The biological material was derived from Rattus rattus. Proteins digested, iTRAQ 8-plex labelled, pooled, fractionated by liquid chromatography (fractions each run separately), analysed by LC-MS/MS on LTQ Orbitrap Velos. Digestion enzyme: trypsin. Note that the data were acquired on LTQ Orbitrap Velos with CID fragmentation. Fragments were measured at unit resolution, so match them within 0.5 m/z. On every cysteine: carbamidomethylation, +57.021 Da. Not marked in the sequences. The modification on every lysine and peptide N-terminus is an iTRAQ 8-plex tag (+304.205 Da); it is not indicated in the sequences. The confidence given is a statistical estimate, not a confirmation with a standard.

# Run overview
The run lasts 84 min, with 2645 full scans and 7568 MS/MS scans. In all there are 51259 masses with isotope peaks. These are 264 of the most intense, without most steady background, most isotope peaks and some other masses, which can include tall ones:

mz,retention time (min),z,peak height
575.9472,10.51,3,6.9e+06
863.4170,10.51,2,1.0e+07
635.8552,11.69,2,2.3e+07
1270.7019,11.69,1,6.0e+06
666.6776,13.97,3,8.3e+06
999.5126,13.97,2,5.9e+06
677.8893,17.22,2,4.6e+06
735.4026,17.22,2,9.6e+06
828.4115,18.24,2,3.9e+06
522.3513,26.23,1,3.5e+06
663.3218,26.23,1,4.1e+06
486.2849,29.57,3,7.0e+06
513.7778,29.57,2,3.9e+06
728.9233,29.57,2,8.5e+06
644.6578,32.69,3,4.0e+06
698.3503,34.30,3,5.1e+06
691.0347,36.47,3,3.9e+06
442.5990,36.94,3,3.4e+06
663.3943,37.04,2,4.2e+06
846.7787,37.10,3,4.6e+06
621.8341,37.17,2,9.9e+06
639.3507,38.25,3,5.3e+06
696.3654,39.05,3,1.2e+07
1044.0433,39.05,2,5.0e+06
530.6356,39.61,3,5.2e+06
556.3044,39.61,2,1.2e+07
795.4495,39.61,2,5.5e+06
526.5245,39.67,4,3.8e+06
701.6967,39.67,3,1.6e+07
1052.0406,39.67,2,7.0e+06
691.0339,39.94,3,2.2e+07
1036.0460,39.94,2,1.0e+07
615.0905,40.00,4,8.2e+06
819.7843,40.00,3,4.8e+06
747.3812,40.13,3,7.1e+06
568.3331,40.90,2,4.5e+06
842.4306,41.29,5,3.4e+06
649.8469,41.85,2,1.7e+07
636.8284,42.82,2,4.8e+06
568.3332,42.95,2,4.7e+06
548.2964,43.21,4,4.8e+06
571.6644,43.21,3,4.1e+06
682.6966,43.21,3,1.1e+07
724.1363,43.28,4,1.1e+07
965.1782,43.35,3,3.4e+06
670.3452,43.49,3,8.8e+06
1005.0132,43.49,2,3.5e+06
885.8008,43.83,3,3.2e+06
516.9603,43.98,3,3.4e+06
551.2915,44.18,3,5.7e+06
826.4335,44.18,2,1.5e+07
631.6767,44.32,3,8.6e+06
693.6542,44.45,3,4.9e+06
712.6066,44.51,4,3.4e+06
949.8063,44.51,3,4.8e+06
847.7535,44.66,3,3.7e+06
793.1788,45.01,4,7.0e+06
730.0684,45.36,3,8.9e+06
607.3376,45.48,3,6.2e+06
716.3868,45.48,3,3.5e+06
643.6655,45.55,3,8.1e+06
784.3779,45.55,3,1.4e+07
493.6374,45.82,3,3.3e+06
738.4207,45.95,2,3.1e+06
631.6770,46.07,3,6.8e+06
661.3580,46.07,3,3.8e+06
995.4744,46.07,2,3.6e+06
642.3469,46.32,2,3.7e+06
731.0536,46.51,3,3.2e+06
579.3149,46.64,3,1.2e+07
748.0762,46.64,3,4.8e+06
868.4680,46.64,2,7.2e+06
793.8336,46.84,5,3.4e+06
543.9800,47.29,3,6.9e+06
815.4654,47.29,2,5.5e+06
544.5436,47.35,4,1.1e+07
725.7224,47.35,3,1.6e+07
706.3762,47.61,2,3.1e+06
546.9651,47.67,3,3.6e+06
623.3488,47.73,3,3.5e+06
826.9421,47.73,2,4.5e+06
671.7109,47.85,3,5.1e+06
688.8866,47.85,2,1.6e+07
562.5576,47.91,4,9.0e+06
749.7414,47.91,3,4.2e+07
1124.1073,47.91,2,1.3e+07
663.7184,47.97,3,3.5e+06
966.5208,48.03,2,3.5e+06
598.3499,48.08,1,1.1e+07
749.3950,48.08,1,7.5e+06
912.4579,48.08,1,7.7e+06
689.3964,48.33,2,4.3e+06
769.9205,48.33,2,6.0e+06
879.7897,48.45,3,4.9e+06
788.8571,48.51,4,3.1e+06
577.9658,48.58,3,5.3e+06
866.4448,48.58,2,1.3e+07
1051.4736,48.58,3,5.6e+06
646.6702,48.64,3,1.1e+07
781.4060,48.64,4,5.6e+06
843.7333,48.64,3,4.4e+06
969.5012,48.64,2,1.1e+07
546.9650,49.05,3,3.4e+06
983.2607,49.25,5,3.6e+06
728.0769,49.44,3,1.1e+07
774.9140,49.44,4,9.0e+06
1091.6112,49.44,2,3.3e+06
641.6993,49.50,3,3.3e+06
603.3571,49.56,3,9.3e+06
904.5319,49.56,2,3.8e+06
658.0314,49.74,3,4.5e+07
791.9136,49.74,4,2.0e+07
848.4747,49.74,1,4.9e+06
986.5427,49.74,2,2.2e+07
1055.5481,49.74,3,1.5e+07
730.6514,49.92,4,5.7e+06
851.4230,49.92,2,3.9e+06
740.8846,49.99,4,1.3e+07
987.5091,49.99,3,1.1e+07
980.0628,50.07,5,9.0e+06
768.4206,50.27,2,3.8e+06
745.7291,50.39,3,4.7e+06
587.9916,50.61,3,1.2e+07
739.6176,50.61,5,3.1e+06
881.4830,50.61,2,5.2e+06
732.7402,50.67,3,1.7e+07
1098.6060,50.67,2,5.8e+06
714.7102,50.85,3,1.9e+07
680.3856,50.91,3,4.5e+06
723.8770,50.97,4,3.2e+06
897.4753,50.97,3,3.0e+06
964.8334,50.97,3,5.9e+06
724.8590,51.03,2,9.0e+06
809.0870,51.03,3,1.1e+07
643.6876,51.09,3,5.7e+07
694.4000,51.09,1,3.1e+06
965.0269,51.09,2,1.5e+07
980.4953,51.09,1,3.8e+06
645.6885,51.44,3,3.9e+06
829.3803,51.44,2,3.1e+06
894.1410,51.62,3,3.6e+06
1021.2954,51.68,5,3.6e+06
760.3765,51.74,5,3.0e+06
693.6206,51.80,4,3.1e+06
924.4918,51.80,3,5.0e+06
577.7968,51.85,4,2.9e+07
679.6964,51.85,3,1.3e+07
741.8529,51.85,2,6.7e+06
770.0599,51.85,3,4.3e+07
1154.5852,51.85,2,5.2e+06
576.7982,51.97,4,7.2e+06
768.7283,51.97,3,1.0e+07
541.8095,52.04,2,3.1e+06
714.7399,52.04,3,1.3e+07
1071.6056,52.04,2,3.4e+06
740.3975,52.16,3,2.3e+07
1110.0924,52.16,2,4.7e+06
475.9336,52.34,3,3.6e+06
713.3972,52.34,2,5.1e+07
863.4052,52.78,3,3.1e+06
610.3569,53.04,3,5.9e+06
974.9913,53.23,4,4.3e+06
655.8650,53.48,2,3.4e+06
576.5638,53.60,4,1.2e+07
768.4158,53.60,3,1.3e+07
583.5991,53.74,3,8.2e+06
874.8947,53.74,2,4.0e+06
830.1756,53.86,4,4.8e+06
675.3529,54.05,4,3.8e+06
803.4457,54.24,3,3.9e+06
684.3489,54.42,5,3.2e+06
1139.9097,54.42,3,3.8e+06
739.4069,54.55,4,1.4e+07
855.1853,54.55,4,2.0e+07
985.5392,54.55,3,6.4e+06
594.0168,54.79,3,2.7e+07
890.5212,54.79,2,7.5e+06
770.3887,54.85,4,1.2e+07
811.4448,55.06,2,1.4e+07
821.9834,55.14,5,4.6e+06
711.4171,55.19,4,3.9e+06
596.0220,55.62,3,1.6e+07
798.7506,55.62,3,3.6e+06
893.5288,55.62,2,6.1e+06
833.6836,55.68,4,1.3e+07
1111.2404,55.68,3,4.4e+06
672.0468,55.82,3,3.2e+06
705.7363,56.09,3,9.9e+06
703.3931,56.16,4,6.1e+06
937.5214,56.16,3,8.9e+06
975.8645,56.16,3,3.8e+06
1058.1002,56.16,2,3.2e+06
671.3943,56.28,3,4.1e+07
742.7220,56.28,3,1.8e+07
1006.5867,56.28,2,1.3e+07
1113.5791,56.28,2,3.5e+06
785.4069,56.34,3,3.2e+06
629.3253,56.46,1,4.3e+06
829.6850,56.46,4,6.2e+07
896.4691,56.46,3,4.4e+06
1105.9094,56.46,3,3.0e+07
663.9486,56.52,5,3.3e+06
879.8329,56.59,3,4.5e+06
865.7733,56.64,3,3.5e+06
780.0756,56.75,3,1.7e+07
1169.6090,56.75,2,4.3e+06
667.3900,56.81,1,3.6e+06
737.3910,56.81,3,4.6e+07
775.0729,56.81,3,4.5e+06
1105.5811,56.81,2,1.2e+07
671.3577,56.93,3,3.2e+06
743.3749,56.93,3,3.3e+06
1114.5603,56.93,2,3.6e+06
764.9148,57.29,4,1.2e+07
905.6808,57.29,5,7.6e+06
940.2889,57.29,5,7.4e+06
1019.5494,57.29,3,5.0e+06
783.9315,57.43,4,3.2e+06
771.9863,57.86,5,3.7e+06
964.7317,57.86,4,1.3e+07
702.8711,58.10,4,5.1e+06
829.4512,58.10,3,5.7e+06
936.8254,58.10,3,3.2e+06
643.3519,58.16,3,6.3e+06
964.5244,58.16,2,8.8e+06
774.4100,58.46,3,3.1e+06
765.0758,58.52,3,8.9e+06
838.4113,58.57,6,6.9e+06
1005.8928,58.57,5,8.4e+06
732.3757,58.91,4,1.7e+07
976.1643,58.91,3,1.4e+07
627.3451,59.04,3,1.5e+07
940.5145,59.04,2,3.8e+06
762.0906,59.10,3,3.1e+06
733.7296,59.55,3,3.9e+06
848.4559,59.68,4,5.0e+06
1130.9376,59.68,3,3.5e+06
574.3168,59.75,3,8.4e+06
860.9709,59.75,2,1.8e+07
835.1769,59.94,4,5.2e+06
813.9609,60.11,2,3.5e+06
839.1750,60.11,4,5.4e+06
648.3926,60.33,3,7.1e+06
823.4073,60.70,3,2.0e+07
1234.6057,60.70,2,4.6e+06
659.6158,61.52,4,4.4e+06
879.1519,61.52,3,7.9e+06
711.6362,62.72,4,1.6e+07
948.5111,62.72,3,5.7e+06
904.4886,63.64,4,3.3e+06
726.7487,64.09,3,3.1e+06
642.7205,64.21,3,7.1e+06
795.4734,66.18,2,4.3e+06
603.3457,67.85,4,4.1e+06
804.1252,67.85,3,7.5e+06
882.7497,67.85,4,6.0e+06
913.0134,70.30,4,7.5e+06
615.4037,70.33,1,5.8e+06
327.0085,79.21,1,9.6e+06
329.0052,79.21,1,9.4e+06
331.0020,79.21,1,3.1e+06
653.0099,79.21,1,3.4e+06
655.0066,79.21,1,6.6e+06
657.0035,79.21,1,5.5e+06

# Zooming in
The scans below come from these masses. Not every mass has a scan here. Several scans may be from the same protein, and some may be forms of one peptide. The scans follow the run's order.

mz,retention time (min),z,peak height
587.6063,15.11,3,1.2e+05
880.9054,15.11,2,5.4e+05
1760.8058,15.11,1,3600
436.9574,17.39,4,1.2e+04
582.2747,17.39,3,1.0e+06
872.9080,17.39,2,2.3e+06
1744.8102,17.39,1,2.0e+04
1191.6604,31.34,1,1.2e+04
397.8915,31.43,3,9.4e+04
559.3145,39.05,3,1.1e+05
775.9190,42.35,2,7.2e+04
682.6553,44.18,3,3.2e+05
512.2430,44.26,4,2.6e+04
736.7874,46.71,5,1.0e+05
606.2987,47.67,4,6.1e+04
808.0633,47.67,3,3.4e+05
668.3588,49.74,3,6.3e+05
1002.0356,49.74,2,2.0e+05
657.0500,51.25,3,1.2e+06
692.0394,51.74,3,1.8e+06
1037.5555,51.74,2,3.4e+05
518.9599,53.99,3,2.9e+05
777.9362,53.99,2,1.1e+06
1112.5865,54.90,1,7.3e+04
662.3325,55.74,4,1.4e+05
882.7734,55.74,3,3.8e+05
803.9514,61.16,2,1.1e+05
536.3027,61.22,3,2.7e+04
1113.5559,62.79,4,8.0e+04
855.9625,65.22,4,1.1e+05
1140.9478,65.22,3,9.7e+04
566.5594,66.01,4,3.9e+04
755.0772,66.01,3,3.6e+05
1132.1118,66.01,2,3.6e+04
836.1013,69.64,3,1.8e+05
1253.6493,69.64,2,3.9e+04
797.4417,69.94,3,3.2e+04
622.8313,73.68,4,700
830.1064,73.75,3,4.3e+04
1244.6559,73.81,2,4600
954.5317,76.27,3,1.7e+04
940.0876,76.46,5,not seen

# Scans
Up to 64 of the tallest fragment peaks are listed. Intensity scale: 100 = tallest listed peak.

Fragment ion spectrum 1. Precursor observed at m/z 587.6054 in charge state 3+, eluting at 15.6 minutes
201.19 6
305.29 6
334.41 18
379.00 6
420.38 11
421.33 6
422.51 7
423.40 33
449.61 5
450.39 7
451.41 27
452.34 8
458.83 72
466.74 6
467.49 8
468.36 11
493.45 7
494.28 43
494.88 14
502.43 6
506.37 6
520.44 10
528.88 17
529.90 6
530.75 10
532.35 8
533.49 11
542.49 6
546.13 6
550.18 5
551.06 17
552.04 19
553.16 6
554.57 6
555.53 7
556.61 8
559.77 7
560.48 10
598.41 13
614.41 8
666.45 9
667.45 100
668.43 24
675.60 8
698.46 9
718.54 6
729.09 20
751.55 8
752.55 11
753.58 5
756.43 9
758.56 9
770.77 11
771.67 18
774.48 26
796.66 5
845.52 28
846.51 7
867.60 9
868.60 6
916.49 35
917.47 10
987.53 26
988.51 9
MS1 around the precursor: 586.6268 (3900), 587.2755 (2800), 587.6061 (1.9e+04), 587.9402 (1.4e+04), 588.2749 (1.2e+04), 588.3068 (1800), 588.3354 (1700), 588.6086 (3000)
Best match: YDDM(ox)AACM(diox)K
Confidence: very likely
Runners-up: n/a
Source protein: 14-3-3 protein zeta/delta (Ywhaz, P63102, Rattus norvegicus)
Peaks accounted for: 451.41 [y1], 614.41 [y2], 774.48 [y3], 532.35 [y6 2+], 468.36 [b1], 698.46 [b3], 987.53 [b6], 494.28 [b6 2+], 756.43 [y3-H2O], 423.40 [y4 2+ or b4 2+], 458.83 [y5 2+ or b5 2+], 845.52 [y4 or b4], 916.49 [y5 or b5], 452.34 [y1 isotope], 988.51 [b6 isotope]

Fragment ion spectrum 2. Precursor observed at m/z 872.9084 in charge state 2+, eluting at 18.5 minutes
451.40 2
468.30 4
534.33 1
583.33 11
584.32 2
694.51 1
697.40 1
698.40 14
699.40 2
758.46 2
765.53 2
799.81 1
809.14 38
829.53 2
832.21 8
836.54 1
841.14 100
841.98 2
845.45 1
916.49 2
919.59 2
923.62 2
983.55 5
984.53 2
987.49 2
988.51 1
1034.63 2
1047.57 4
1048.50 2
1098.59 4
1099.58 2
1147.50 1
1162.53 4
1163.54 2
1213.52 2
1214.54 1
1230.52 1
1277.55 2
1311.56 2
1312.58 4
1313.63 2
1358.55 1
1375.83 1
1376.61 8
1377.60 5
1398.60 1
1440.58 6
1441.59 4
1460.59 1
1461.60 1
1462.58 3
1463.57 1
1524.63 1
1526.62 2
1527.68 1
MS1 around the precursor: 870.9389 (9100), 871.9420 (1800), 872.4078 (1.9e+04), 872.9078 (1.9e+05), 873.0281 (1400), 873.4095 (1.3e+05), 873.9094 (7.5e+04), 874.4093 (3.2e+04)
Relative to scan 1, this peptide measures about 15.99 Da lighter. Recurring here: scan 1's b1, b3, b6 and y1. Shifted by that mass: that scan's y3 to 758.46.
Best match: YDDM(ox)AACM(ox)K
Confidence: very likely
Runners-up: n/a
Source protein: 14-3-3 protein zeta/delta (Ywhaz, P63102, Rattus norvegicus)
Peaks accounted for: 451.40 [y1], 758.46 [y3], 1047.57 [y6], 1162.53 [y7], 1277.55 [y8], 468.30 [b1], 583.33 [b2], 698.40 [b3], 845.45 [b4], 987.49 [b6], 1147.50 [b7], 584.32 [b2 isotope], 699.40 [b3 isotope], 988.51 [b6 isotope], 1048.50 [y6 isotope], 1163.54 [y7 isotope]

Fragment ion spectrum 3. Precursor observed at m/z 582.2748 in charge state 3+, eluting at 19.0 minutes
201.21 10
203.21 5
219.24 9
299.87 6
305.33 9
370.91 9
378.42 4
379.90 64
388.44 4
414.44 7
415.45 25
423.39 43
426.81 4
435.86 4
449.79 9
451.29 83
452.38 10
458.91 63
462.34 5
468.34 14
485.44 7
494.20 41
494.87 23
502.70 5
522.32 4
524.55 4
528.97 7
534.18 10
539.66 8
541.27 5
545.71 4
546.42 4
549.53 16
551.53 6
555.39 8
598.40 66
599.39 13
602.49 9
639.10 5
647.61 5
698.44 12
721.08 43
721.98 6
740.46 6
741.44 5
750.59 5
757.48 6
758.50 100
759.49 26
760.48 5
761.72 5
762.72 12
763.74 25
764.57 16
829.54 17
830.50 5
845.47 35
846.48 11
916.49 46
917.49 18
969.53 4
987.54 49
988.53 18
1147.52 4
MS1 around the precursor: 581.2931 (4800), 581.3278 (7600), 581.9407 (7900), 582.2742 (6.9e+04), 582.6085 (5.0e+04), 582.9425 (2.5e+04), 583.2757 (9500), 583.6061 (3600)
The same neutral mass as scan 2, at another charge. Recurring here: that scan's b1, b3, b4, b6, b7 and y3.
Best match: YDDM(ox)AACM(ox)K
Confidence: near certain
Runners-up: n/a
Source protein: 14-3-3 protein zeta/delta (Ywhaz, P63102, Rattus norvegicus)
Peaks accounted for: 598.40 [y2], 299.87 [y2 2+], 758.50 [y3], 379.90 [y3 2+], 829.54 [y4], 415.45 [y4 2+], 524.55 [y6 2+], 468.34 [b1], 698.44 [b3], 845.47 [b4], 423.39 [b4 2+], 916.49 [b5], 458.91 [b5 2+], 987.54 [b6], 494.20 [b6 2+], 1147.52 [b7], 740.46 [y3-H2O], 414.44 [b4-H2O 2+], 449.79 [b5-H2O 2+], 969.53 [b6-H2O], 485.44 [b6-H2O 2+], 555.39 [a2], 599.39 [y2 isotope], 759.49 [y3 isotope], 830.50 [y4 isotope], 846.48 [b4 isotope], 917.49 [b5 isotope], 988.53 [b6 isotope]

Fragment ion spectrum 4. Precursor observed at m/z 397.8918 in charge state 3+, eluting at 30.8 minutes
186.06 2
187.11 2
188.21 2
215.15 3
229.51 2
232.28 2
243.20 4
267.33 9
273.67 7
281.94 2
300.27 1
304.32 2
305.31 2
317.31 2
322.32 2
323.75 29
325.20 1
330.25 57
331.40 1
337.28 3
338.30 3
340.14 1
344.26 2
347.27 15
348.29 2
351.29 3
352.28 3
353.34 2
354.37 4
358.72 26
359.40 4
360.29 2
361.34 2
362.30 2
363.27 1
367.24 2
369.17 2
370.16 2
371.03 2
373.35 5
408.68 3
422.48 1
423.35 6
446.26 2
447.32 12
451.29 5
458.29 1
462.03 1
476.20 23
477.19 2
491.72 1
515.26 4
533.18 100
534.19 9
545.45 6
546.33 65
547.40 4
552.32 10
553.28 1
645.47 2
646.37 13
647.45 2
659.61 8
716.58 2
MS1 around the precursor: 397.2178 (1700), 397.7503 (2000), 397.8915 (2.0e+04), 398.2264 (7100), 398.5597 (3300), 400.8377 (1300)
Best match: LQLGGEDR
Confidence: very likely
Runners-up: n/a
Source protein: Semaphorin 4C (Sema4c, A0A096MJS2, Rattus norvegicus)
Peaks accounted for: 476.20 [y4], 533.18 [y5], 267.33 [y5 2+], 646.37 [y6], 323.75 [y6 2+], 546.33 [b2], 330.25 [b3 2+], 716.58 [b4], 358.72 [b4 2+], 515.26 [y5-H2O], 477.19 [y4 isotope], 534.19 [y5 isotope], 547.40 [b2 isotope], 647.45 [y6 isotope]

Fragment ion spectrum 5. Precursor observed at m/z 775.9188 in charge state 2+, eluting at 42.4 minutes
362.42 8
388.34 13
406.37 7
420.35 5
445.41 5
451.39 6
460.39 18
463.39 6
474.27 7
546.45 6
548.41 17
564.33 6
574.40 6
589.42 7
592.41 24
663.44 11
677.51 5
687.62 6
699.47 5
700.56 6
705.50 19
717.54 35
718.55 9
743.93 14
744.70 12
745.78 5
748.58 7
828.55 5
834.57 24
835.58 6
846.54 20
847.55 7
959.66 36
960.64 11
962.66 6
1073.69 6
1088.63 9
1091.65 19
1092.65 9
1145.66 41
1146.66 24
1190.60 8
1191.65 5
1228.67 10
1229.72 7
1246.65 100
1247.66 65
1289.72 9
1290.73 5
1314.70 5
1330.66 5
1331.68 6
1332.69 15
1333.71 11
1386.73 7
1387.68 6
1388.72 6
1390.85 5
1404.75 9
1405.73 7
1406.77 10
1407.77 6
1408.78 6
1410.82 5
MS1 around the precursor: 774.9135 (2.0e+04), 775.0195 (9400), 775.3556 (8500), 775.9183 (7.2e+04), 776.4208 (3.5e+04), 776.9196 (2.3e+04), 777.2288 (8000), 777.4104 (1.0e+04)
Best match: TGELEQEVVSR
Confidence: near certain
Runners-up: n/a
Source protein: Drebrin-like protein (Dbnl, Q9JHL4, Rattus norvegicus)
Peaks accounted for: 460.39 [y4], 589.42 [y5], 717.54 [y6], 846.54 [y7], 959.66 [y8], 1088.63 [y9], 1145.66 [y10], 406.37 [b1], 463.39 [b2], 592.41 [b3], 705.50 [b4], 834.57 [b5], 962.66 [b6], 1091.65 [b7], 1190.60 [b8], 1289.72 [b9], 699.47 [y6-H2O], 828.55 [y7-H2O], 445.41 [b2-H2O], 574.40 [b3-H2O], 687.62 [b4-H2O], 1073.69 [b7-H2O], 677.51 [a4], 718.55 [y6 isotope], 835.58 [b5 isotope], 847.55 [y7 isotope], 960.64 [y8 isotope], 1092.65 [b7 isotope], 1146.66 [y10 isotope], 1191.65 [b8 isotope], 1290.73 [b9 isotope]

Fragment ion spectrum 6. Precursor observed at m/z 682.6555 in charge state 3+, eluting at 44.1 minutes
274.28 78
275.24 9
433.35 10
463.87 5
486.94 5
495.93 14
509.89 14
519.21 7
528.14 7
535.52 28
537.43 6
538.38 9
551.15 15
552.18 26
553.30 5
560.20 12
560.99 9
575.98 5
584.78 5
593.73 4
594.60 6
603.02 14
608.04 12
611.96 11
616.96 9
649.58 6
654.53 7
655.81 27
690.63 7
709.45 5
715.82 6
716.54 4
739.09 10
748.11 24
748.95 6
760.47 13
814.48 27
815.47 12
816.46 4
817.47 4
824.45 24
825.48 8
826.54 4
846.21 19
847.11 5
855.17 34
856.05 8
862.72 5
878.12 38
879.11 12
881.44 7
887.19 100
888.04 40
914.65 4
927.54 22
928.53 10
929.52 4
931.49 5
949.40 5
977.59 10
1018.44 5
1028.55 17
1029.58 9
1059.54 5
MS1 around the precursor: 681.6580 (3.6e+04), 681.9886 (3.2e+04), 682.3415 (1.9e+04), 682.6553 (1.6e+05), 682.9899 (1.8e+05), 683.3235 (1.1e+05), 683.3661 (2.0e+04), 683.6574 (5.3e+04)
Best match: QM(ox)EDGHTLFDYDVR
Confidence: near certain
Runners-up: n/a
Source protein: E3 ubiquitin-protein ligase UHRF1 (Uhrf1, Q7TPK1, Rattus norvegicus)
Peaks accounted for: 274.28 [y2], 814.48 [y6], 927.54 [y7], 1028.55 [y8], 611.96 [y10 2+], 433.35 [b1], 709.45 [b3], 824.45 [b4], 881.44 [b5], 1018.44 [b6], 509.89 [b6 2+], 560.20 [b7 2+], 616.96 [b8 2+], 690.63 [b9 2+], 748.11 [b10 2+], 887.19 [b12 2+], 603.02 [y10-H2O 2+], 608.04 [b8-H2O 2+], 739.09 [b10-H2O 2+], 878.12 [b12-H2O 2+], 815.47 [y6 isotope], 825.48 [b4 isotope], 928.53 [y7 isotope], 1029.58 [y8 isotope]

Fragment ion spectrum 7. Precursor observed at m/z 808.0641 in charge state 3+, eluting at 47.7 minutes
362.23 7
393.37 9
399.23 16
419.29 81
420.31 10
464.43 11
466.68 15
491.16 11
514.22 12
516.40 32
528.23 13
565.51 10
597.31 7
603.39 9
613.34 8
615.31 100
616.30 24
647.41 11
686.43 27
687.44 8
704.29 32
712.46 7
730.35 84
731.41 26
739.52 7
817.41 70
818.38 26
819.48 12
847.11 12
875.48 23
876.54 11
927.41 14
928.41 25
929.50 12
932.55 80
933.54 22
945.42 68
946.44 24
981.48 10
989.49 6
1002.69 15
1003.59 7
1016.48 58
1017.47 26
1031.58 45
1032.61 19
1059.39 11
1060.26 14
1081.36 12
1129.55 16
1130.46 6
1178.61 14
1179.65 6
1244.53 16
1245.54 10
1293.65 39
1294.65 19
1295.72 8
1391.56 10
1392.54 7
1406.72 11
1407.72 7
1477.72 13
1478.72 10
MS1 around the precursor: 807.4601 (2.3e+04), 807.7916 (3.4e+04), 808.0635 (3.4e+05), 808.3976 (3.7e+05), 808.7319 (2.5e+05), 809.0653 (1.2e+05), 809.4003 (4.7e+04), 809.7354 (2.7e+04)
Best match: NPSTVEVFDLAQSN(deam)SEHSR
Confidence: near certain
Runners-up: n/a
Source protein: Phosphoribosylformylglycinamidine synthase (Pfas, D4AB17, Rattus norvegicus)
Peaks accounted for: 399.23 [y3], 528.23 [y4], 615.31 [y5], 730.35 [y6], 817.41 [y7], 945.42 [y8], 1016.48 [y9], 1129.55 [y10], 565.51 [y10 2+], 1244.53 [y11], 1391.56 [y12], 1002.69 [y18 2+], 419.29 [b1], 516.40 [b2], 603.39 [b3], 932.55 [b6], 1031.58 [b7], 1178.61 [b8], 1293.65 [b9], 647.41 [b9 2+], 1406.72 [b10], 1477.72 [b11], 739.52 [b11 2+], 847.11 [b13 2+], 1081.36 [b17 2+], 597.31 [y5-H2O], 712.46 [y6-H2O], 927.41 [y8-H2O], 928.41 [y8-NH3], 686.43 [b4-H2O], 704.29 [b10 2+ or b4], 420.31 [b1 isotope], 616.30 [y5 isotope], 687.44 [b4-H2O isotope], 731.41 [y6 isotope], 818.38 [y7 isotope], 929.50 [y8-NH3 isotope], 933.54 [b6 isotope], 946.44 [y8 isotope], 1017.47 [y9 isotope], 1032.61 [b7 isotope], 1130.46 [y10 isotope], 1179.65 [b8 isotope], 1245.54 [y11 isotope], 1294.65 [b9 isotope], 1392.54 [y12 isotope], 1407.72 [b10 isotope], 1478.72 [b11 isotope]

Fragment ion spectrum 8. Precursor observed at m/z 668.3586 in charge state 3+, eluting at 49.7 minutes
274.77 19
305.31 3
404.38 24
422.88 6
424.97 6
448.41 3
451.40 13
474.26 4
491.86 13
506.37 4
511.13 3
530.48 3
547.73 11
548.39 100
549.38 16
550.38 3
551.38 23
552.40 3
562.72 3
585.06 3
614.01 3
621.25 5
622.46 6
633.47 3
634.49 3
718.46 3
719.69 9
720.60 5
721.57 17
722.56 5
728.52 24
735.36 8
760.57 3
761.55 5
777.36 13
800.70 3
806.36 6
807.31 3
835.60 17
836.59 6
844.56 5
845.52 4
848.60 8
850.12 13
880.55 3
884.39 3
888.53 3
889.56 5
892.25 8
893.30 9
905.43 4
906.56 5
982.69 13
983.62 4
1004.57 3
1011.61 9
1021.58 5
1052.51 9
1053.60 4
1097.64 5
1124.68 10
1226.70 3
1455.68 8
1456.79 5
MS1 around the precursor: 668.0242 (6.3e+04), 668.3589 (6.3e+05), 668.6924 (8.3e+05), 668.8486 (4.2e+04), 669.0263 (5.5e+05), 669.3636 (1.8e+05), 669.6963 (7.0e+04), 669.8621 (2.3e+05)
Best match: VFVANFDENDPK
Confidence: near certain
Runners-up: n/a
Source protein: Rab GDP dissociation inhibitor alpha (Gdi1, P50398, Rattus norvegicus)
Peaks accounted for: 451.40 [y1], 548.39 [y2], 274.77 [y2 2+], 906.56 [y5], 1021.58 [y6], 585.06 [y7 2+], 800.70 [y11 2+], 404.38 [b1], 551.38 [b2], 721.57 [b4], 835.60 [b5], 982.69 [b6], 491.86 [b6 2+], 1097.64 [b7], 1226.70 [b8], 614.01 [b8 2+], 1455.68 [b10], 728.52 [b10 2+], 530.48 [y2-H2O], 760.57 [y4-NH3], 888.53 [y5-H2O], 889.56 [y5-NH3], 1004.57 [y6-NH3], 719.69 [b10-H2O 2+], 622.46 [a3], 777.36 [b11 2+ or y4], 552.40 [b2 isotope], 722.56 [b4 isotope], 836.59 [b5 isotope], 983.62 [b6 isotope], 1456.79 [b10 isotope]

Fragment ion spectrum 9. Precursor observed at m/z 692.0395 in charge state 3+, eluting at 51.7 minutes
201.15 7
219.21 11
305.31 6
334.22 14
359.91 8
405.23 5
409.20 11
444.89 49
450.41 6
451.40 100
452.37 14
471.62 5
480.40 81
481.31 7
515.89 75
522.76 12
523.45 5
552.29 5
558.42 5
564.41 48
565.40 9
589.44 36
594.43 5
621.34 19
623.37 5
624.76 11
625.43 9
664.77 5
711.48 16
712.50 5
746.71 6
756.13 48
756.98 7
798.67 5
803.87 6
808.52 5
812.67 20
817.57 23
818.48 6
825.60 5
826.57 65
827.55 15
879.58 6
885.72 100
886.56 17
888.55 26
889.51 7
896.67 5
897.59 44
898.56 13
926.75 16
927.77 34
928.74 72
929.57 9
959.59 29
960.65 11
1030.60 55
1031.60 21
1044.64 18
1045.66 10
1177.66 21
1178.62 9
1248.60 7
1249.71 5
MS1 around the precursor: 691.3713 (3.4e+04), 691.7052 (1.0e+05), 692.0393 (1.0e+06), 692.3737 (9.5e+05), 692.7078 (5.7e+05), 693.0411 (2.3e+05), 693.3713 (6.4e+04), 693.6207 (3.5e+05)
Best match: SNDPVAAAFADM(ox)LK
Confidence: near certain
Runners-up: n/a
Source protein: Tropomodulin 3 (Tmod3, F7F0R0, Rattus norvegicus)
Peaks accounted for: 451.40 [y1], 564.41 [y2], 711.48 [y3], 826.57 [y4], 897.59 [y5], 1044.64 [y6], 522.76 [y6 2+], 558.42 [y7 2+], 621.34 [b3], 817.57 [b5], 888.55 [b6], 444.89 [b6 2+], 959.59 [b7], 480.40 [b7 2+], 1030.60 [b8], 515.89 [b8 2+], 1177.66 [b9], 589.44 [b9 2+], 1248.60 [b10], 624.76 [b10 2+], 756.13 [b12 2+], 812.67 [b13 2+], 808.52 [y4-H2O], 879.58 [y5-H2O], 452.37 [y1 isotope], 565.40 [y2 isotope], 712.50 [y3 isotope], 818.48 [b5 isotope], 827.55 [y4 isotope], 889.51 [b6 isotope], 898.56 [y5 isotope], 960.65 [b7 isotope], 1031.60 [b8 isotope], 1045.66 [y6 isotope], 1178.62 [b9 isotope], 1249.71 [b10 isotope]

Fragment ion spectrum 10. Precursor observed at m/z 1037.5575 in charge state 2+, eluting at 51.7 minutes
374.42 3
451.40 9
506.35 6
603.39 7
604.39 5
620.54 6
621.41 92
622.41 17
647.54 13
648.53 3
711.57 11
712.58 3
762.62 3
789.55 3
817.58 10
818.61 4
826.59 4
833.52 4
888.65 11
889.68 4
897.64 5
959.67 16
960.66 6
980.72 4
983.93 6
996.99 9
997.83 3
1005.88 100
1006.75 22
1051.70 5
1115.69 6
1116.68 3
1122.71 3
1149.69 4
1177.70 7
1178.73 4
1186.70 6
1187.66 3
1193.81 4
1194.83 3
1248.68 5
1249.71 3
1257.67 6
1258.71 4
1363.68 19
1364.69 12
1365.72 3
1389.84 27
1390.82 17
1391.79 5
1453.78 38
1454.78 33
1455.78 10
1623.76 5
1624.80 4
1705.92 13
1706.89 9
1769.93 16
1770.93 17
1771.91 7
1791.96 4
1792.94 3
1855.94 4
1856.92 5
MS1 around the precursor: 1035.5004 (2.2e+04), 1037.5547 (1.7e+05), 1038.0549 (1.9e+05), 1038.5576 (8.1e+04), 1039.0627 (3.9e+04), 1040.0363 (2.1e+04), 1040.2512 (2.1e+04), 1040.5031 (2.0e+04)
Same neutral mass as scan 9, in a different charge state and at about the same time. Recurring here: that scan's b6, b7, b9, b10, y1, y3, y4 and y5.
Best match: SNDPVAAAFADM(ox)LK
Confidence: near certain
Runners-up: n/a
Source protein: Tropomodulin 3 (Tmod3, F7F0R0, Rattus norvegicus)
Peaks accounted for: 451.40 [y1], 711.57 [y3], 826.59 [y4], 897.64 [y5], 1115.69 [y7], 1186.70 [y8], 1257.67 [y9], 1453.78 [y11], 506.35 [b2], 621.41 [b3], 817.58 [b5], 888.65 [b6], 959.67 [b7], 1177.70 [b9], 1248.68 [b10], 1363.68 [b11], 1623.76 [b13], 603.39 [b3-H2O], 789.55 [a5], 1149.69 [a9], 622.41 [b3 isotope], 712.58 [y3 isotope], 818.61 [b5 isotope], 889.68 [b6 isotope], 960.66 [b7 isotope], 1116.68 [y7 isotope], 1178.73 [b9 isotope], 1187.66 [y8 isotope], 1249.71 [b10 isotope], 1258.71 [y9 isotope], 1364.69 [b11 isotope], 1454.78 [y11 isotope], 1624.80 [b13 isotope]

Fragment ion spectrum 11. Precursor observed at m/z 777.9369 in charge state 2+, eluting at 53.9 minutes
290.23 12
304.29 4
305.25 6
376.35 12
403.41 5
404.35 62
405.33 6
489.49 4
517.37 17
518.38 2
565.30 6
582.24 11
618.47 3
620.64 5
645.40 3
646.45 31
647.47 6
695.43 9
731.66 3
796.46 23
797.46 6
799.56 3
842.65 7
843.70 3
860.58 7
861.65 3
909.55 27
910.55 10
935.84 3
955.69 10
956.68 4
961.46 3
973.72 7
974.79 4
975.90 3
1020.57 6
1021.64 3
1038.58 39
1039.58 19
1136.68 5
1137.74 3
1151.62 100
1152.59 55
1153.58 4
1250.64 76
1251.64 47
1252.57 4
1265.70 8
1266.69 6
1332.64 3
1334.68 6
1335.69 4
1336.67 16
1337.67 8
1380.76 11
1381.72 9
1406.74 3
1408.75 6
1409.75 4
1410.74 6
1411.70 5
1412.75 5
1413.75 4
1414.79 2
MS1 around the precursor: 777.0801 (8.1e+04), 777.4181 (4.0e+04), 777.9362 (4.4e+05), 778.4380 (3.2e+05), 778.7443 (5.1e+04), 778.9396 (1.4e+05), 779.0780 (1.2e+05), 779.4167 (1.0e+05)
Best match: VIEITIYEDR
Confidence: near certain
Runners-up: n/a
Source protein: Golgin subfamily A member 7 (Golga7, Q6AYQ1, Rattus norvegicus)
Peaks accounted for: 290.23 [y2], 582.24 [y4], 695.43 [y5], 796.46 [y6], 909.55 [y7], 1038.58 [y8], 1151.62 [y9], 404.35 [b1], 517.37 [b2], 646.45 [b3], 860.58 [b5], 973.72 [b6], 1136.68 [b7], 1265.70 [b8], 1380.76 [b9], 565.30 [y4-NH3], 1020.57 [y8-H2O], 842.65 [b5-H2O], 955.69 [b6-H2O], 376.35 [a1], 489.49 [a2], 618.47 [a3], 731.66 [a4], 405.33 [b1 isotope], 518.38 [b2 isotope], 647.47 [b3 isotope], 797.46 [y6 isotope], 843.70 [b5-H2O isotope], 861.65 [b5 isotope], 910.55 [y7 isotope], 956.68 [b6-H2O isotope], 974.79 [b6 isotope], 1021.64 [y8-H2O isotope], 1039.58 [y8 isotope], 1137.74 [b7 isotope], 1152.59 [y9 isotope], 1266.69 [b8 isotope], 1381.72 [b9 isotope]

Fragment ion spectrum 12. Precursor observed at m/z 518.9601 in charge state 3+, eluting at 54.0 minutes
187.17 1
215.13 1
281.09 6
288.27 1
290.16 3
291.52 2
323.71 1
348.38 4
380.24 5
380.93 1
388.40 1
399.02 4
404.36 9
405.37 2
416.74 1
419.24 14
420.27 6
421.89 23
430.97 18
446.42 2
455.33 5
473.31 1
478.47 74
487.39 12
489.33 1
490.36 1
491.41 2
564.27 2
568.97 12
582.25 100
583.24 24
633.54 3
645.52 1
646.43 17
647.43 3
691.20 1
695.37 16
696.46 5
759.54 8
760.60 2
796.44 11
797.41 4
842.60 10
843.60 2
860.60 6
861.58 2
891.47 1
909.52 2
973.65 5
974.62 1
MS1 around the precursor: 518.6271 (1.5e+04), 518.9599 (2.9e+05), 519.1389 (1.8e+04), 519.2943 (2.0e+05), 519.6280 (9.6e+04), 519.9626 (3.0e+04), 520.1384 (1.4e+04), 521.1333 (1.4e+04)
Same neutral mass as scan 11, in a different charge state and at about the same time. Recurring here: scan 11's b3, b5, b6, y2, y4, y5, y6 and y7.
Best match: VIEITIYEDR
Confidence: near certain
Runners-up: n/a
Source protein: Golgin subfamily A member 7 (Golga7, Q6AYQ1, Rattus norvegicus)
Peaks accounted for: 290.16 [y2], 419.24 [y3], 582.25 [y4], 695.37 [y5], 348.38 [y5 2+], 796.44 [y6], 399.02 [y6 2+], 909.52 [y7], 455.33 [y7 2+], 404.36 [b1], 646.43 [b3], 759.54 [b4], 860.60 [b5], 430.97 [b5 2+], 973.65 [b6], 487.39 [b6 2+], 568.97 [b7 2+], 633.54 [b8 2+], 842.60 [b5-H2O], 421.89 [b5-H2O 2+], 478.47 [b6-H2O 2+], 405.37 [b1 isotope], 583.24 [y4 isotope], 647.43 [b3 isotope], 696.46 [y5 isotope], 760.60 [b4 isotope], 797.41 [y6 isotope], 843.60 [b5-H2O isotope], 861.58 [b5 isotope], 974.62 [b6 isotope]

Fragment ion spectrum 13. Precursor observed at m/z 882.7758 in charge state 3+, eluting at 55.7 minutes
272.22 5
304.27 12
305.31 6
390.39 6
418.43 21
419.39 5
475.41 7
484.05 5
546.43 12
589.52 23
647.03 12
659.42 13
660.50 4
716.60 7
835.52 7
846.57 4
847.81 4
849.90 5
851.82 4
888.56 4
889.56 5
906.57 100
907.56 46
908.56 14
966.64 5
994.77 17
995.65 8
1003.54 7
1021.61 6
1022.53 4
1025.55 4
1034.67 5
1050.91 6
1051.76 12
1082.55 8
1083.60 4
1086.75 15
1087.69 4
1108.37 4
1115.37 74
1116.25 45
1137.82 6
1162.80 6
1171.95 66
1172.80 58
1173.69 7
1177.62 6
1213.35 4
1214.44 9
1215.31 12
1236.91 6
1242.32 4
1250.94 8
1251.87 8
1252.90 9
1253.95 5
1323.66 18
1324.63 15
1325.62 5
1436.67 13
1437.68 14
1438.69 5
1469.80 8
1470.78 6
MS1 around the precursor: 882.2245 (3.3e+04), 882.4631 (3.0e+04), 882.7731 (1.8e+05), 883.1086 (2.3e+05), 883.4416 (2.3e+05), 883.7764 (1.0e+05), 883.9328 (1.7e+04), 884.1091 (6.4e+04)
Best match: IGALGFSGAFEDRDPTQFEER
Confidence: near certain
Runners-up: n/a
Source protein: Tyrosine-protein kinase JAK2 (Jak2, Q62689, Rattus norvegicus)
Peaks accounted for: 304.27 [y2], 906.57 [y7], 1021.61 [y8], 1177.62 [y9], 647.03 [y10 2+], 994.77 [y17 2+], 1086.75 [y19 2+], 1115.37 [y20 2+], 418.43 [b1], 475.41 [b2], 546.43 [b3], 659.42 [b4], 716.60 [b5], 1469.80 [b12], 1171.95 [b19 2+], 1236.91 [b20 2+], 888.56 [y7-H2O], 889.56 [y7-NH3], 1003.54 [y8-H2O], 390.39 [a1], 589.52 [y9 2+ or y15-H2O 3+], 419.39 [b1 isotope], 660.50 [b4 isotope], 907.56 [y7 isotope], 1022.53 [y8 isotope], 1470.78 [b12 isotope]

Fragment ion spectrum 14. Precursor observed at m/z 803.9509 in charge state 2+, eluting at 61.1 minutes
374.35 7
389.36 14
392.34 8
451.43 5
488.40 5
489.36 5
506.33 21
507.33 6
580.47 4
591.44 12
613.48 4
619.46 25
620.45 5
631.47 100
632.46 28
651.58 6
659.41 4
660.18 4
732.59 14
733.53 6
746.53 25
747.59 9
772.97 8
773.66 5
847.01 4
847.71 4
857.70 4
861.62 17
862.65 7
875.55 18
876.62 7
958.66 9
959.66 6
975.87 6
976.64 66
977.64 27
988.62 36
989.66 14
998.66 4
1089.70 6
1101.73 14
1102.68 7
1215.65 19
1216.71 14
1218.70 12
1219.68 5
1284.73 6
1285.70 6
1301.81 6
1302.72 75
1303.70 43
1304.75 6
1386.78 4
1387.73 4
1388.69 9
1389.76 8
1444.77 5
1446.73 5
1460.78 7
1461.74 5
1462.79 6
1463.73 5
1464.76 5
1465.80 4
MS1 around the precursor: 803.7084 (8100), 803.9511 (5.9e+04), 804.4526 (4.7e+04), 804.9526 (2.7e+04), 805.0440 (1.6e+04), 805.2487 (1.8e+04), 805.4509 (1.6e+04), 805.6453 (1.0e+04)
Best match: SNILEDLETLR
Confidence: near certain
Runners-up: n/a
Source protein: Coatomer subunit delta (Arcn1, Q66H80, Rattus norvegicus)
Peaks accounted for: 389.36 [y3], 631.47 [y5], 746.53 [y6], 875.55 [y7], 988.62 [y8], 1101.73 [y9], 1215.65 [y10], 392.34 [b1], 506.33 [b2], 619.46 [b3], 732.59 [b4], 861.62 [b5], 976.64 [b6], 1089.70 [b7], 1218.70 [b8], 613.48 [y5-H2O], 488.40 [b2-H2O], 958.66 [b6-H2O], 1301.81 [b9-H2O], 1302.72 [b9-NH3], 591.44 [a3], 507.33 [b2 isotope], 620.45 [b3 isotope], 632.46 [y5 isotope], 733.53 [b4 isotope], 747.59 [y6 isotope], 862.65 [b5 isotope], 876.62 [y7 isotope], 977.64 [b6 isotope], 989.66 [y8 isotope], 1102.68 [y9 isotope], 1216.71 [y10 isotope], 1219.68 [b8 isotope], 1303.70 [b9-NH3 isotope]

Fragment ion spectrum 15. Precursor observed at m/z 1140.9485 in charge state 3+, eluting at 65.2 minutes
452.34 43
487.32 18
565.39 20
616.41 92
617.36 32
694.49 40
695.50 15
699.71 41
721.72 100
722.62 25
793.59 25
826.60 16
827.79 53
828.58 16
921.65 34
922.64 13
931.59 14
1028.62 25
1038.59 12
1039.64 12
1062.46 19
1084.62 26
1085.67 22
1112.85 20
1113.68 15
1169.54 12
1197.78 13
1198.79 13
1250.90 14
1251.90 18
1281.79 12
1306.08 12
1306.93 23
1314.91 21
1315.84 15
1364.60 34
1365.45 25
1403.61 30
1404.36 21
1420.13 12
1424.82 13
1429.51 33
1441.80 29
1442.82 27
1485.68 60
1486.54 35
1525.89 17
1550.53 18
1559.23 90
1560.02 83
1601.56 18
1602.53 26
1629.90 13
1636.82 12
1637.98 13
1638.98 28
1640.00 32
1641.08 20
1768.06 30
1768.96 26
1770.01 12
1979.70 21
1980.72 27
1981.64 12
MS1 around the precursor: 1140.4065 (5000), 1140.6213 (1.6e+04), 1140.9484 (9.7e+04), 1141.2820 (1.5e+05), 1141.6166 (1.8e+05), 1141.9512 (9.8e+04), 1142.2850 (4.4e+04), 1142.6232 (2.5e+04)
Best match: FLEVQYLTGGLIEPDTPGRVSLDEALQR
Confidence: near certain
Runners-up: n/a
Source protein: Plectin (Plec, P30427, Rattus norvegicus)
Peaks accounted for: 487.32 [y4], 616.41 [y5], 931.59 [y8], 1441.80 [y13], 721.72 [y13 2+], 827.79 [y15 2+], 1062.46 [y20 2+], 1112.85 [y21 2+], 1250.90 [y23 2+], 1314.91 [y24 2+], 1364.60 [y25 2+], 1485.68 [y27 2+], 452.34 [b1], 565.39 [b2], 694.49 [b3], 793.59 [b4], 921.65 [b5], 1084.62 [b6], 1197.78 [b7], 1525.89 [b11], 1638.98 [b12], 1768.06 [b13], 1403.61 [b23 2+], 826.60 [y7-H2O], 1424.82 [y13-NH3], 1281.79 [b8-NH3], 1169.54 [y22 2+ or y10-NH3], 617.36 [y5 isotope], 695.50 [b3 isotope], 922.64 [b5 isotope], 1085.67 [b6 isotope], 1442.82 [y13 isotope], 1640.00 [b12 isotope], 1768.96 [b13 isotope]

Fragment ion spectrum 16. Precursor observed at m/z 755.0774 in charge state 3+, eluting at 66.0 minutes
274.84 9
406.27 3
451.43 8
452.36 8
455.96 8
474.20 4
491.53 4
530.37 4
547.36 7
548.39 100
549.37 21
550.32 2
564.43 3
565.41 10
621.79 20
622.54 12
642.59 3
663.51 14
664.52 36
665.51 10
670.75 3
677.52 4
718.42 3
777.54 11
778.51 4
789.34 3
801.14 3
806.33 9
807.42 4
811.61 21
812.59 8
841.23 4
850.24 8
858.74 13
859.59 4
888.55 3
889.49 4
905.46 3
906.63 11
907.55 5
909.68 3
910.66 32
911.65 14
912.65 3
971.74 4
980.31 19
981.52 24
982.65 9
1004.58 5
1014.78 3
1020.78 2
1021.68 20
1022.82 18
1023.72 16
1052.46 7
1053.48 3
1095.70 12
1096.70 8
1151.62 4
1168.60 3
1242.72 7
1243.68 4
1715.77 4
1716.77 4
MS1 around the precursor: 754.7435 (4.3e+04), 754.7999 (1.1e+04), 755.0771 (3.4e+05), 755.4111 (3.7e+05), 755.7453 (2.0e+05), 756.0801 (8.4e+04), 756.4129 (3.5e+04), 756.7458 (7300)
Compared with scan 8, the neutral mass is about 260.16 Da heavier. Shared peaks include scan 8's y1, y2 2+ and y6. Shifted by that mass, divided by the ion's charge: scan 8's b1 to 664.52 (b3 here), b2 to 811.61 (b4 here), b5 to 1095.70 (b7 here), b6 to 1242.72 (b8 here), b6 2+ to 621.79 (b8 2+ here).
Best match: FLVFVANFDENDPK
Confidence: near certain
Runners-up: n/a
Source protein: Rab GDP dissociation inhibitor alpha (Gdi1, P50398, Rattus norvegicus)
Peaks accounted for: 451.43 [y1], 274.84 [y2 2+], 663.51 [y3], 777.54 [y4], 1021.68 [y6], 1168.60 [y7], 677.52 [y9 2+], 452.36 [b1], 565.41 [b2], 664.52 [b3], 811.61 [b4], 910.66 [b5], 455.96 [b5 2+], 1095.70 [b7], 1242.72 [b8], 621.79 [b8 2+], 858.74 [b12 2+], 530.37 [y2-H2O], 888.55 [y5-H2O], 889.49 [y5-NH3], 1004.58 [y6-NH3], 1151.62 [y7-NH3], 547.36 [b2-H2O], 548.39 [y2 or b7 2+], 906.63 [y5 or y13 2+], 665.51 [b3 isotope], 778.51 [y4 isotope], 812.59 [b4 isotope], 911.65 [b5 isotope], 1096.70 [b7 isotope], 1243.68 [b8 isotope]

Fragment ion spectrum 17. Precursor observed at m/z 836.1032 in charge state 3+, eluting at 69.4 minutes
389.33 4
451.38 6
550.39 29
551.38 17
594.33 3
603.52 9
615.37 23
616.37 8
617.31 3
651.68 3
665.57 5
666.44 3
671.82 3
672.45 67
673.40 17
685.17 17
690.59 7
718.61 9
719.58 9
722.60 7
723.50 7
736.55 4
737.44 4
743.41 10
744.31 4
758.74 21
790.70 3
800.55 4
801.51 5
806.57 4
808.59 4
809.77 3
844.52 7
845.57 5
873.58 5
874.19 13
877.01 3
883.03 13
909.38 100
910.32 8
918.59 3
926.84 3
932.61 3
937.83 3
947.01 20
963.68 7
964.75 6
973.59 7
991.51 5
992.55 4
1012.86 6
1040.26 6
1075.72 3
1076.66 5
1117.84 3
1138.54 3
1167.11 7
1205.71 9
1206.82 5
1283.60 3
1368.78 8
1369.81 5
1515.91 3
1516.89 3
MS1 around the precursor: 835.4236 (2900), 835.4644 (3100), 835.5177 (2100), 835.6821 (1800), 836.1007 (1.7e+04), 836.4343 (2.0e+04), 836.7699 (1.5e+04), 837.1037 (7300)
Best match: AGFAALQLEYFFTAGPDEVR
Confidence: near certain
Runners-up: n/a
Source protein: Obg-like ATPase 1 (Ola1, A0JPJ7, Rattus norvegicus)
Peaks accounted for: 615.37 [y5], 672.45 [y6], 743.41 [y7], 844.52 [y8], 991.51 [y9], 1138.54 [y10], 722.60 [b5], 963.68 [b7], 1076.66 [b8], 1205.71 [b9], 603.52 [b9 2+], 1368.78 [b10], 685.17 [b10 2+], 1515.91 [b11], 758.74 [b11 2+], 973.59 [y9-H2O], 873.58 [b13-H2O 2+], 909.38 [b14-H2O 2+], 616.37 [y5 isotope], 673.40 [y6 isotope], 744.31 [y7 isotope], 992.55 [y9 isotope], 1206.82 [b9 isotope], 1369.81 [b10 isotope], 1516.89 [b11 isotope]

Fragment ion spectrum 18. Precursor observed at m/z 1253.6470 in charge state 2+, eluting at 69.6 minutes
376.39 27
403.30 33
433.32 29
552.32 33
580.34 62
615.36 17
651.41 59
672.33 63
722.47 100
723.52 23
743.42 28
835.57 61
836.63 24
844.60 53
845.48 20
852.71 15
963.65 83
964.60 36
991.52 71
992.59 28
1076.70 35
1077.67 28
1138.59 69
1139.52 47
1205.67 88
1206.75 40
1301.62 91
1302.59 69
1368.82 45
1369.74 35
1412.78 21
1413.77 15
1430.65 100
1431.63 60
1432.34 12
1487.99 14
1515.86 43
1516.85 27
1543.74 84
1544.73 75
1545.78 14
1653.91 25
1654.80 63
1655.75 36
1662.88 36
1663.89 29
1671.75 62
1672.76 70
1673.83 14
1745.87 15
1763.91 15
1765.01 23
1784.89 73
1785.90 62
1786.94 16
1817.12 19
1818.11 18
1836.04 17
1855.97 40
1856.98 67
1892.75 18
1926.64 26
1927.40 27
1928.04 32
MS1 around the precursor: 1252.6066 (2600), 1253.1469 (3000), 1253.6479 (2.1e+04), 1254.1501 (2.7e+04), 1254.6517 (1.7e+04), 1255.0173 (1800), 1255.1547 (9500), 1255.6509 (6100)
Same neutral mass as scan 17, at another charge and at about the same time. Recurring here: that scan's b10, b11, y5, y6, y7, y8, y9 and y10.
Best match: AGFAALQLEYFFTAGPDEVR
Confidence: near certain
Runners-up: n/a
Source protein: Obg-like ATPase 1 (Ola1, A0JPJ7, Rattus norvegicus)
Peaks accounted for: 403.30 [y3], 615.36 [y5], 672.33 [y6], 743.42 [y7], 844.60 [y8], 991.52 [y9], 1138.59 [y10], 1301.62 [y11], 1430.65 [y12], 1543.74 [y13], 1671.75 [y14], 1784.89 [y15], 1855.97 [y16], 376.39 [b1], 433.32 [b2], 580.34 [b3], 651.41 [b4], 722.47 [b5], 835.57 [b6], 963.65 [b7], 1076.70 [b8], 1205.67 [b9], 1368.82 [b10], 1515.86 [b11], 1662.88 [b12], 1763.91 [b13], 1653.91 [y14-H2O], 1745.87 [b13-H2O], 1817.12 [b14-H2O], 552.32 [a3], 723.52 [b5 isotope], 845.48 [y8 isotope], 964.60 [b7 isotope], 992.59 [y9 isotope], 1077.67 [b8 isotope], 1139.52 [y10 isotope], 1206.75 [b9 isotope], 1302.59 [y11 isotope], 1369.74 [b10 isotope], 1431.63 [y12 isotope], 1516.85 [b11 isotope], 1544.73 [y13 isotope], 1663.89 [b12 isotope], 1672.76 [y14 isotope], 1785.90 [y15 isotope], 1818.11 [b14-H2O isotope]

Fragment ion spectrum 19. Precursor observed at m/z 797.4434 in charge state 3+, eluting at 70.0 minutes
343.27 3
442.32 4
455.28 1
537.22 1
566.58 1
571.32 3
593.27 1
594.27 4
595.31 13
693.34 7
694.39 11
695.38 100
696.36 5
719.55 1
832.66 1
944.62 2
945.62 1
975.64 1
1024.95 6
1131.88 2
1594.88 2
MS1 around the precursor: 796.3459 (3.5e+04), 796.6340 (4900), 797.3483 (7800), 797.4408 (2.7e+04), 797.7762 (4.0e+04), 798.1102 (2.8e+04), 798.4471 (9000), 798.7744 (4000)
Best match: TSLILSLVGEEFPEEVPAR
Confidence: very likely
Runners-up: n/a
Source protein: Mitochondrial Rho GTPase 2 (Rhot2, Q7TSA0, Rattus norvegicus)
Peaks accounted for: 343.27 [y3], 442.32 [y4], 571.32 [y5], 944.62 [y8], 719.55 [b4], 832.66 [b5], 1131.88 [b8], 595.31 [b9 2+], 1024.95 [b16 2+], 945.62 [y8 isotope]

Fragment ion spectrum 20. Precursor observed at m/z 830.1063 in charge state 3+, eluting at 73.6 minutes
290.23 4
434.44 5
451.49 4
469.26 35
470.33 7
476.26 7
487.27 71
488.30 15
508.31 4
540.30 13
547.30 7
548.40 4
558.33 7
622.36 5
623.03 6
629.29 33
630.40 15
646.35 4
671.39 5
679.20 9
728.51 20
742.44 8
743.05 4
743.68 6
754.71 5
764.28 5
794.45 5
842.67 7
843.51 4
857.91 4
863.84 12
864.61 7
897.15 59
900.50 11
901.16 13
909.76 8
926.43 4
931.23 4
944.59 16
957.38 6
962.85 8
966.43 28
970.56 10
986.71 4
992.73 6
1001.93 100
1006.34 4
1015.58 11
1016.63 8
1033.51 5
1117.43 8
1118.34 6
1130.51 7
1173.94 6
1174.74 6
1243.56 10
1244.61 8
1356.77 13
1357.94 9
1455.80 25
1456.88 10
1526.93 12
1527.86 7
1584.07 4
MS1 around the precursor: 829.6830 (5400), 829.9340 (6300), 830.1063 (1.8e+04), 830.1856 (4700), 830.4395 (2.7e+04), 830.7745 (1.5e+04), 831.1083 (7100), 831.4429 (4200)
Best match: YADTLFDILVAGSM(ox)LAPGGTR
Confidence: near certain
Runners-up: n/a
Source protein: eIF5-mimic protein 1 (Bzw2, Q9WTT7, Rattus norvegicus)
Peaks accounted for: 487.27 [y5], 558.33 [y6], 671.39 [y7], 1033.51 [y11], 1015.58 [b6], 1130.51 [b7], 1243.56 [b8], 1356.77 [b9], 1455.80 [b10], 1526.93 [b11], 909.76 [b14 2+], 1001.93 [b16 2+], 469.26 [y5-H2O], 540.30 [y6-H2O], 900.50 [b14-H2O 2+], 992.73 [b16-H2O 2+], 728.51 [b10 2+ or y15-H2O 2+], 966.43 [b15 2+ or y19-H2O 2+], 488.30 [y5 isotope], 1016.63 [b6 isotope], 1244.61 [b8 isotope], 1357.94 [b9 isotope], 1456.88 [b10 isotope], 1527.86 [b11 isotope]

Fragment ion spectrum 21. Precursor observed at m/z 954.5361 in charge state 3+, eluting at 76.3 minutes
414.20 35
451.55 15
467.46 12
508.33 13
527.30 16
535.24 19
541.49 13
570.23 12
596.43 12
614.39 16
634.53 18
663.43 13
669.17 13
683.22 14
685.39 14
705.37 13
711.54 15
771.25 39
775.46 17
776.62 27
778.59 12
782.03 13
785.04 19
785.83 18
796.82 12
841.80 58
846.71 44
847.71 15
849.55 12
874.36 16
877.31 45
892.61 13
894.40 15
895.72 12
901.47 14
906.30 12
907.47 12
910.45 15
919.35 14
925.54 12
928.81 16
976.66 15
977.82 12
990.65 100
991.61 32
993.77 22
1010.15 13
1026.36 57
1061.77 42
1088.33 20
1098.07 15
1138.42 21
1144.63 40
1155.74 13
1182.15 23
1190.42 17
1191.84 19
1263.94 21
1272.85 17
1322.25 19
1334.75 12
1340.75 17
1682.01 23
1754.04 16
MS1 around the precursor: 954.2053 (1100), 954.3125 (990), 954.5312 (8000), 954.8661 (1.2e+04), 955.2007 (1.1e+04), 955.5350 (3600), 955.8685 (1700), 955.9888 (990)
Best match: unidentified

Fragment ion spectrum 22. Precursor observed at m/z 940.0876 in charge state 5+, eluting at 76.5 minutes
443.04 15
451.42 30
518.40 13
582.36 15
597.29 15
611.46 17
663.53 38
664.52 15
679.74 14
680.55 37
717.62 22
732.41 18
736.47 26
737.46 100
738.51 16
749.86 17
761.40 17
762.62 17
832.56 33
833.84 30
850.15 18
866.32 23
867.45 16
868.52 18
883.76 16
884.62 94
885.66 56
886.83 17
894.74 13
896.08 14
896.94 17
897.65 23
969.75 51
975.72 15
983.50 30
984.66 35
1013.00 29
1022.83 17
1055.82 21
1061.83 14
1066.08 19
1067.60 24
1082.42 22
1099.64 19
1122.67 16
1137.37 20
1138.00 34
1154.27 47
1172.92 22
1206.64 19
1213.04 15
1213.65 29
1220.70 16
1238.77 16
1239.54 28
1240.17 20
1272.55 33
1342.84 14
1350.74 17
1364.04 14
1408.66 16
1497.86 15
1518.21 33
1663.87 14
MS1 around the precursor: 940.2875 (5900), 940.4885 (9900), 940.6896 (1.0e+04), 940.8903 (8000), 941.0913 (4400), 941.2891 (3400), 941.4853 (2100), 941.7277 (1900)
Best match: none found

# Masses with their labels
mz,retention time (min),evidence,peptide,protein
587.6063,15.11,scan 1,YDDM(ox)AACM(diox)K,Ywhaz
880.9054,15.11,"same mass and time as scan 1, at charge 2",YDDM(ox)AACM(diox)K,Ywhaz
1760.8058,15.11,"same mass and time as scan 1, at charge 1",YDDM(ox)AACM(diox)K,Ywhaz
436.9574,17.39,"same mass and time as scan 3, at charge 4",YDDM(ox)AACM(ox)K,Ywhaz
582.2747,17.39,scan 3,YDDM(ox)AACM(ox)K,Ywhaz
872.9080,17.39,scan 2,YDDM(ox)AACM(ox)K,Ywhaz
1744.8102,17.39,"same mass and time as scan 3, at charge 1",YDDM(ox)AACM(ox)K,Ywhaz
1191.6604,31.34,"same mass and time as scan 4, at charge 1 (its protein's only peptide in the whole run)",LQLGGEDR,Sema4c (rests on one peptide)
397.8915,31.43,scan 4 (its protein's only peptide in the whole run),LQLGGEDR,Sema4c (rests on one peptide)
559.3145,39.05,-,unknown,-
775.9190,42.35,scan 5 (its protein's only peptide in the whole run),TGELEQEVVSR,Dbnl (rests on one peptide)
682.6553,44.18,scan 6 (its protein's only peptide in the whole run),QM(ox)EDGHTLFDYDVR,Uhrf1 (rests on one peptide)
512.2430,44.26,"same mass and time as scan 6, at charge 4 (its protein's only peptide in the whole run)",QM(ox)EDGHTLFDYDVR,Uhrf1 (rests on one peptide)
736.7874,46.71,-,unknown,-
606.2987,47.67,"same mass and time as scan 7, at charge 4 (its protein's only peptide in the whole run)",NPSTVEVFDLAQSN(deam)SEHSR,Pfas (rests on one peptide)
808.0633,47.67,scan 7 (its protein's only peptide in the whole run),NPSTVEVFDLAQSN(deam)SEHSR,Pfas (rests on one peptide)
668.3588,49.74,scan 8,VFVANFDENDPK,Gdi1
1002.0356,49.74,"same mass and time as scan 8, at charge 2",VFVANFDENDPK,Gdi1
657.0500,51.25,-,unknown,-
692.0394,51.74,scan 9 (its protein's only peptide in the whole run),SNDPVAAAFADM(ox)LK,Tmod3 (rests on one peptide)
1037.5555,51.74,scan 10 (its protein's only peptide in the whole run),SNDPVAAAFADM(ox)LK,Tmod3 (rests on one peptide)
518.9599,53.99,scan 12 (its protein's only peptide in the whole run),VIEITIYEDR,Golga7 (rests on one peptide)
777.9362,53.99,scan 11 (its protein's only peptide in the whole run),VIEITIYEDR,Golga7 (rests on one peptide)
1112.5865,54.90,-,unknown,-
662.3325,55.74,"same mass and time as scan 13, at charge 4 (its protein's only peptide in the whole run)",IGALGFSGAFEDRDPTQFEER,Jak2 (rests on one peptide)
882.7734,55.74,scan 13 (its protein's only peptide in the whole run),IGALGFSGAFEDRDPTQFEER,Jak2 (rests on one peptide)
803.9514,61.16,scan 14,SNILEDLETLR,Arcn1
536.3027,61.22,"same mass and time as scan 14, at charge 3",SNILEDLETLR,Arcn1
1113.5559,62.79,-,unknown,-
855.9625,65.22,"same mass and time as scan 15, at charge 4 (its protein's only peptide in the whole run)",FLEVQYLTGGLIEPDTPGRVSLDEALQR,Plec (rests on one peptide)
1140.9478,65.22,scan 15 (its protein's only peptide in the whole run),FLEVQYLTGGLIEPDTPGRVSLDEALQR,Plec (rests on one peptide)
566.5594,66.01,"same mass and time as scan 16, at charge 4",FLVFVANFDENDPK,Gdi1
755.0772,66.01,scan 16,FLVFVANFDENDPK,Gdi1
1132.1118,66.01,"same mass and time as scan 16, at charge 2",FLVFVANFDENDPK,Gdi1
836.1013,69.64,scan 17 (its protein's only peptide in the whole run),AGFAALQLEYFFTAGPDEVR,Ola1 (rests on one peptide)
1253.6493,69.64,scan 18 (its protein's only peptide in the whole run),AGFAALQLEYFFTAGPDEVR,Ola1 (rests on one peptide)
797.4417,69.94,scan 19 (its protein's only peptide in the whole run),TSLILSLVGEEFPEEVPAR,Rhot2 (rests on one peptide)
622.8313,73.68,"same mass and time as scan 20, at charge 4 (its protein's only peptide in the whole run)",YADTLFDILVAGSM(ox)LAPGGTR,Bzw2 (rests on one peptide)
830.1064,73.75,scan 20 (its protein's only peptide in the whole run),YADTLFDILVAGSM(ox)LAPGGTR,Bzw2 (rests on one peptide)
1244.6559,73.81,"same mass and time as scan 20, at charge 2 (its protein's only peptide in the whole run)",YADTLFDILVAGSM(ox)LAPGGTR,Bzw2 (rests on one peptide)
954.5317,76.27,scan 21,unknown,-
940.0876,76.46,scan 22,unknown,-

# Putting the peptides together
- Scans 8 and 16: 2 peptides of Rab GDP dissociation inhibitor alpha (Gdi1, P50398, Rattus norvegicus). These scans cover residues 143-156 of its 447 residues.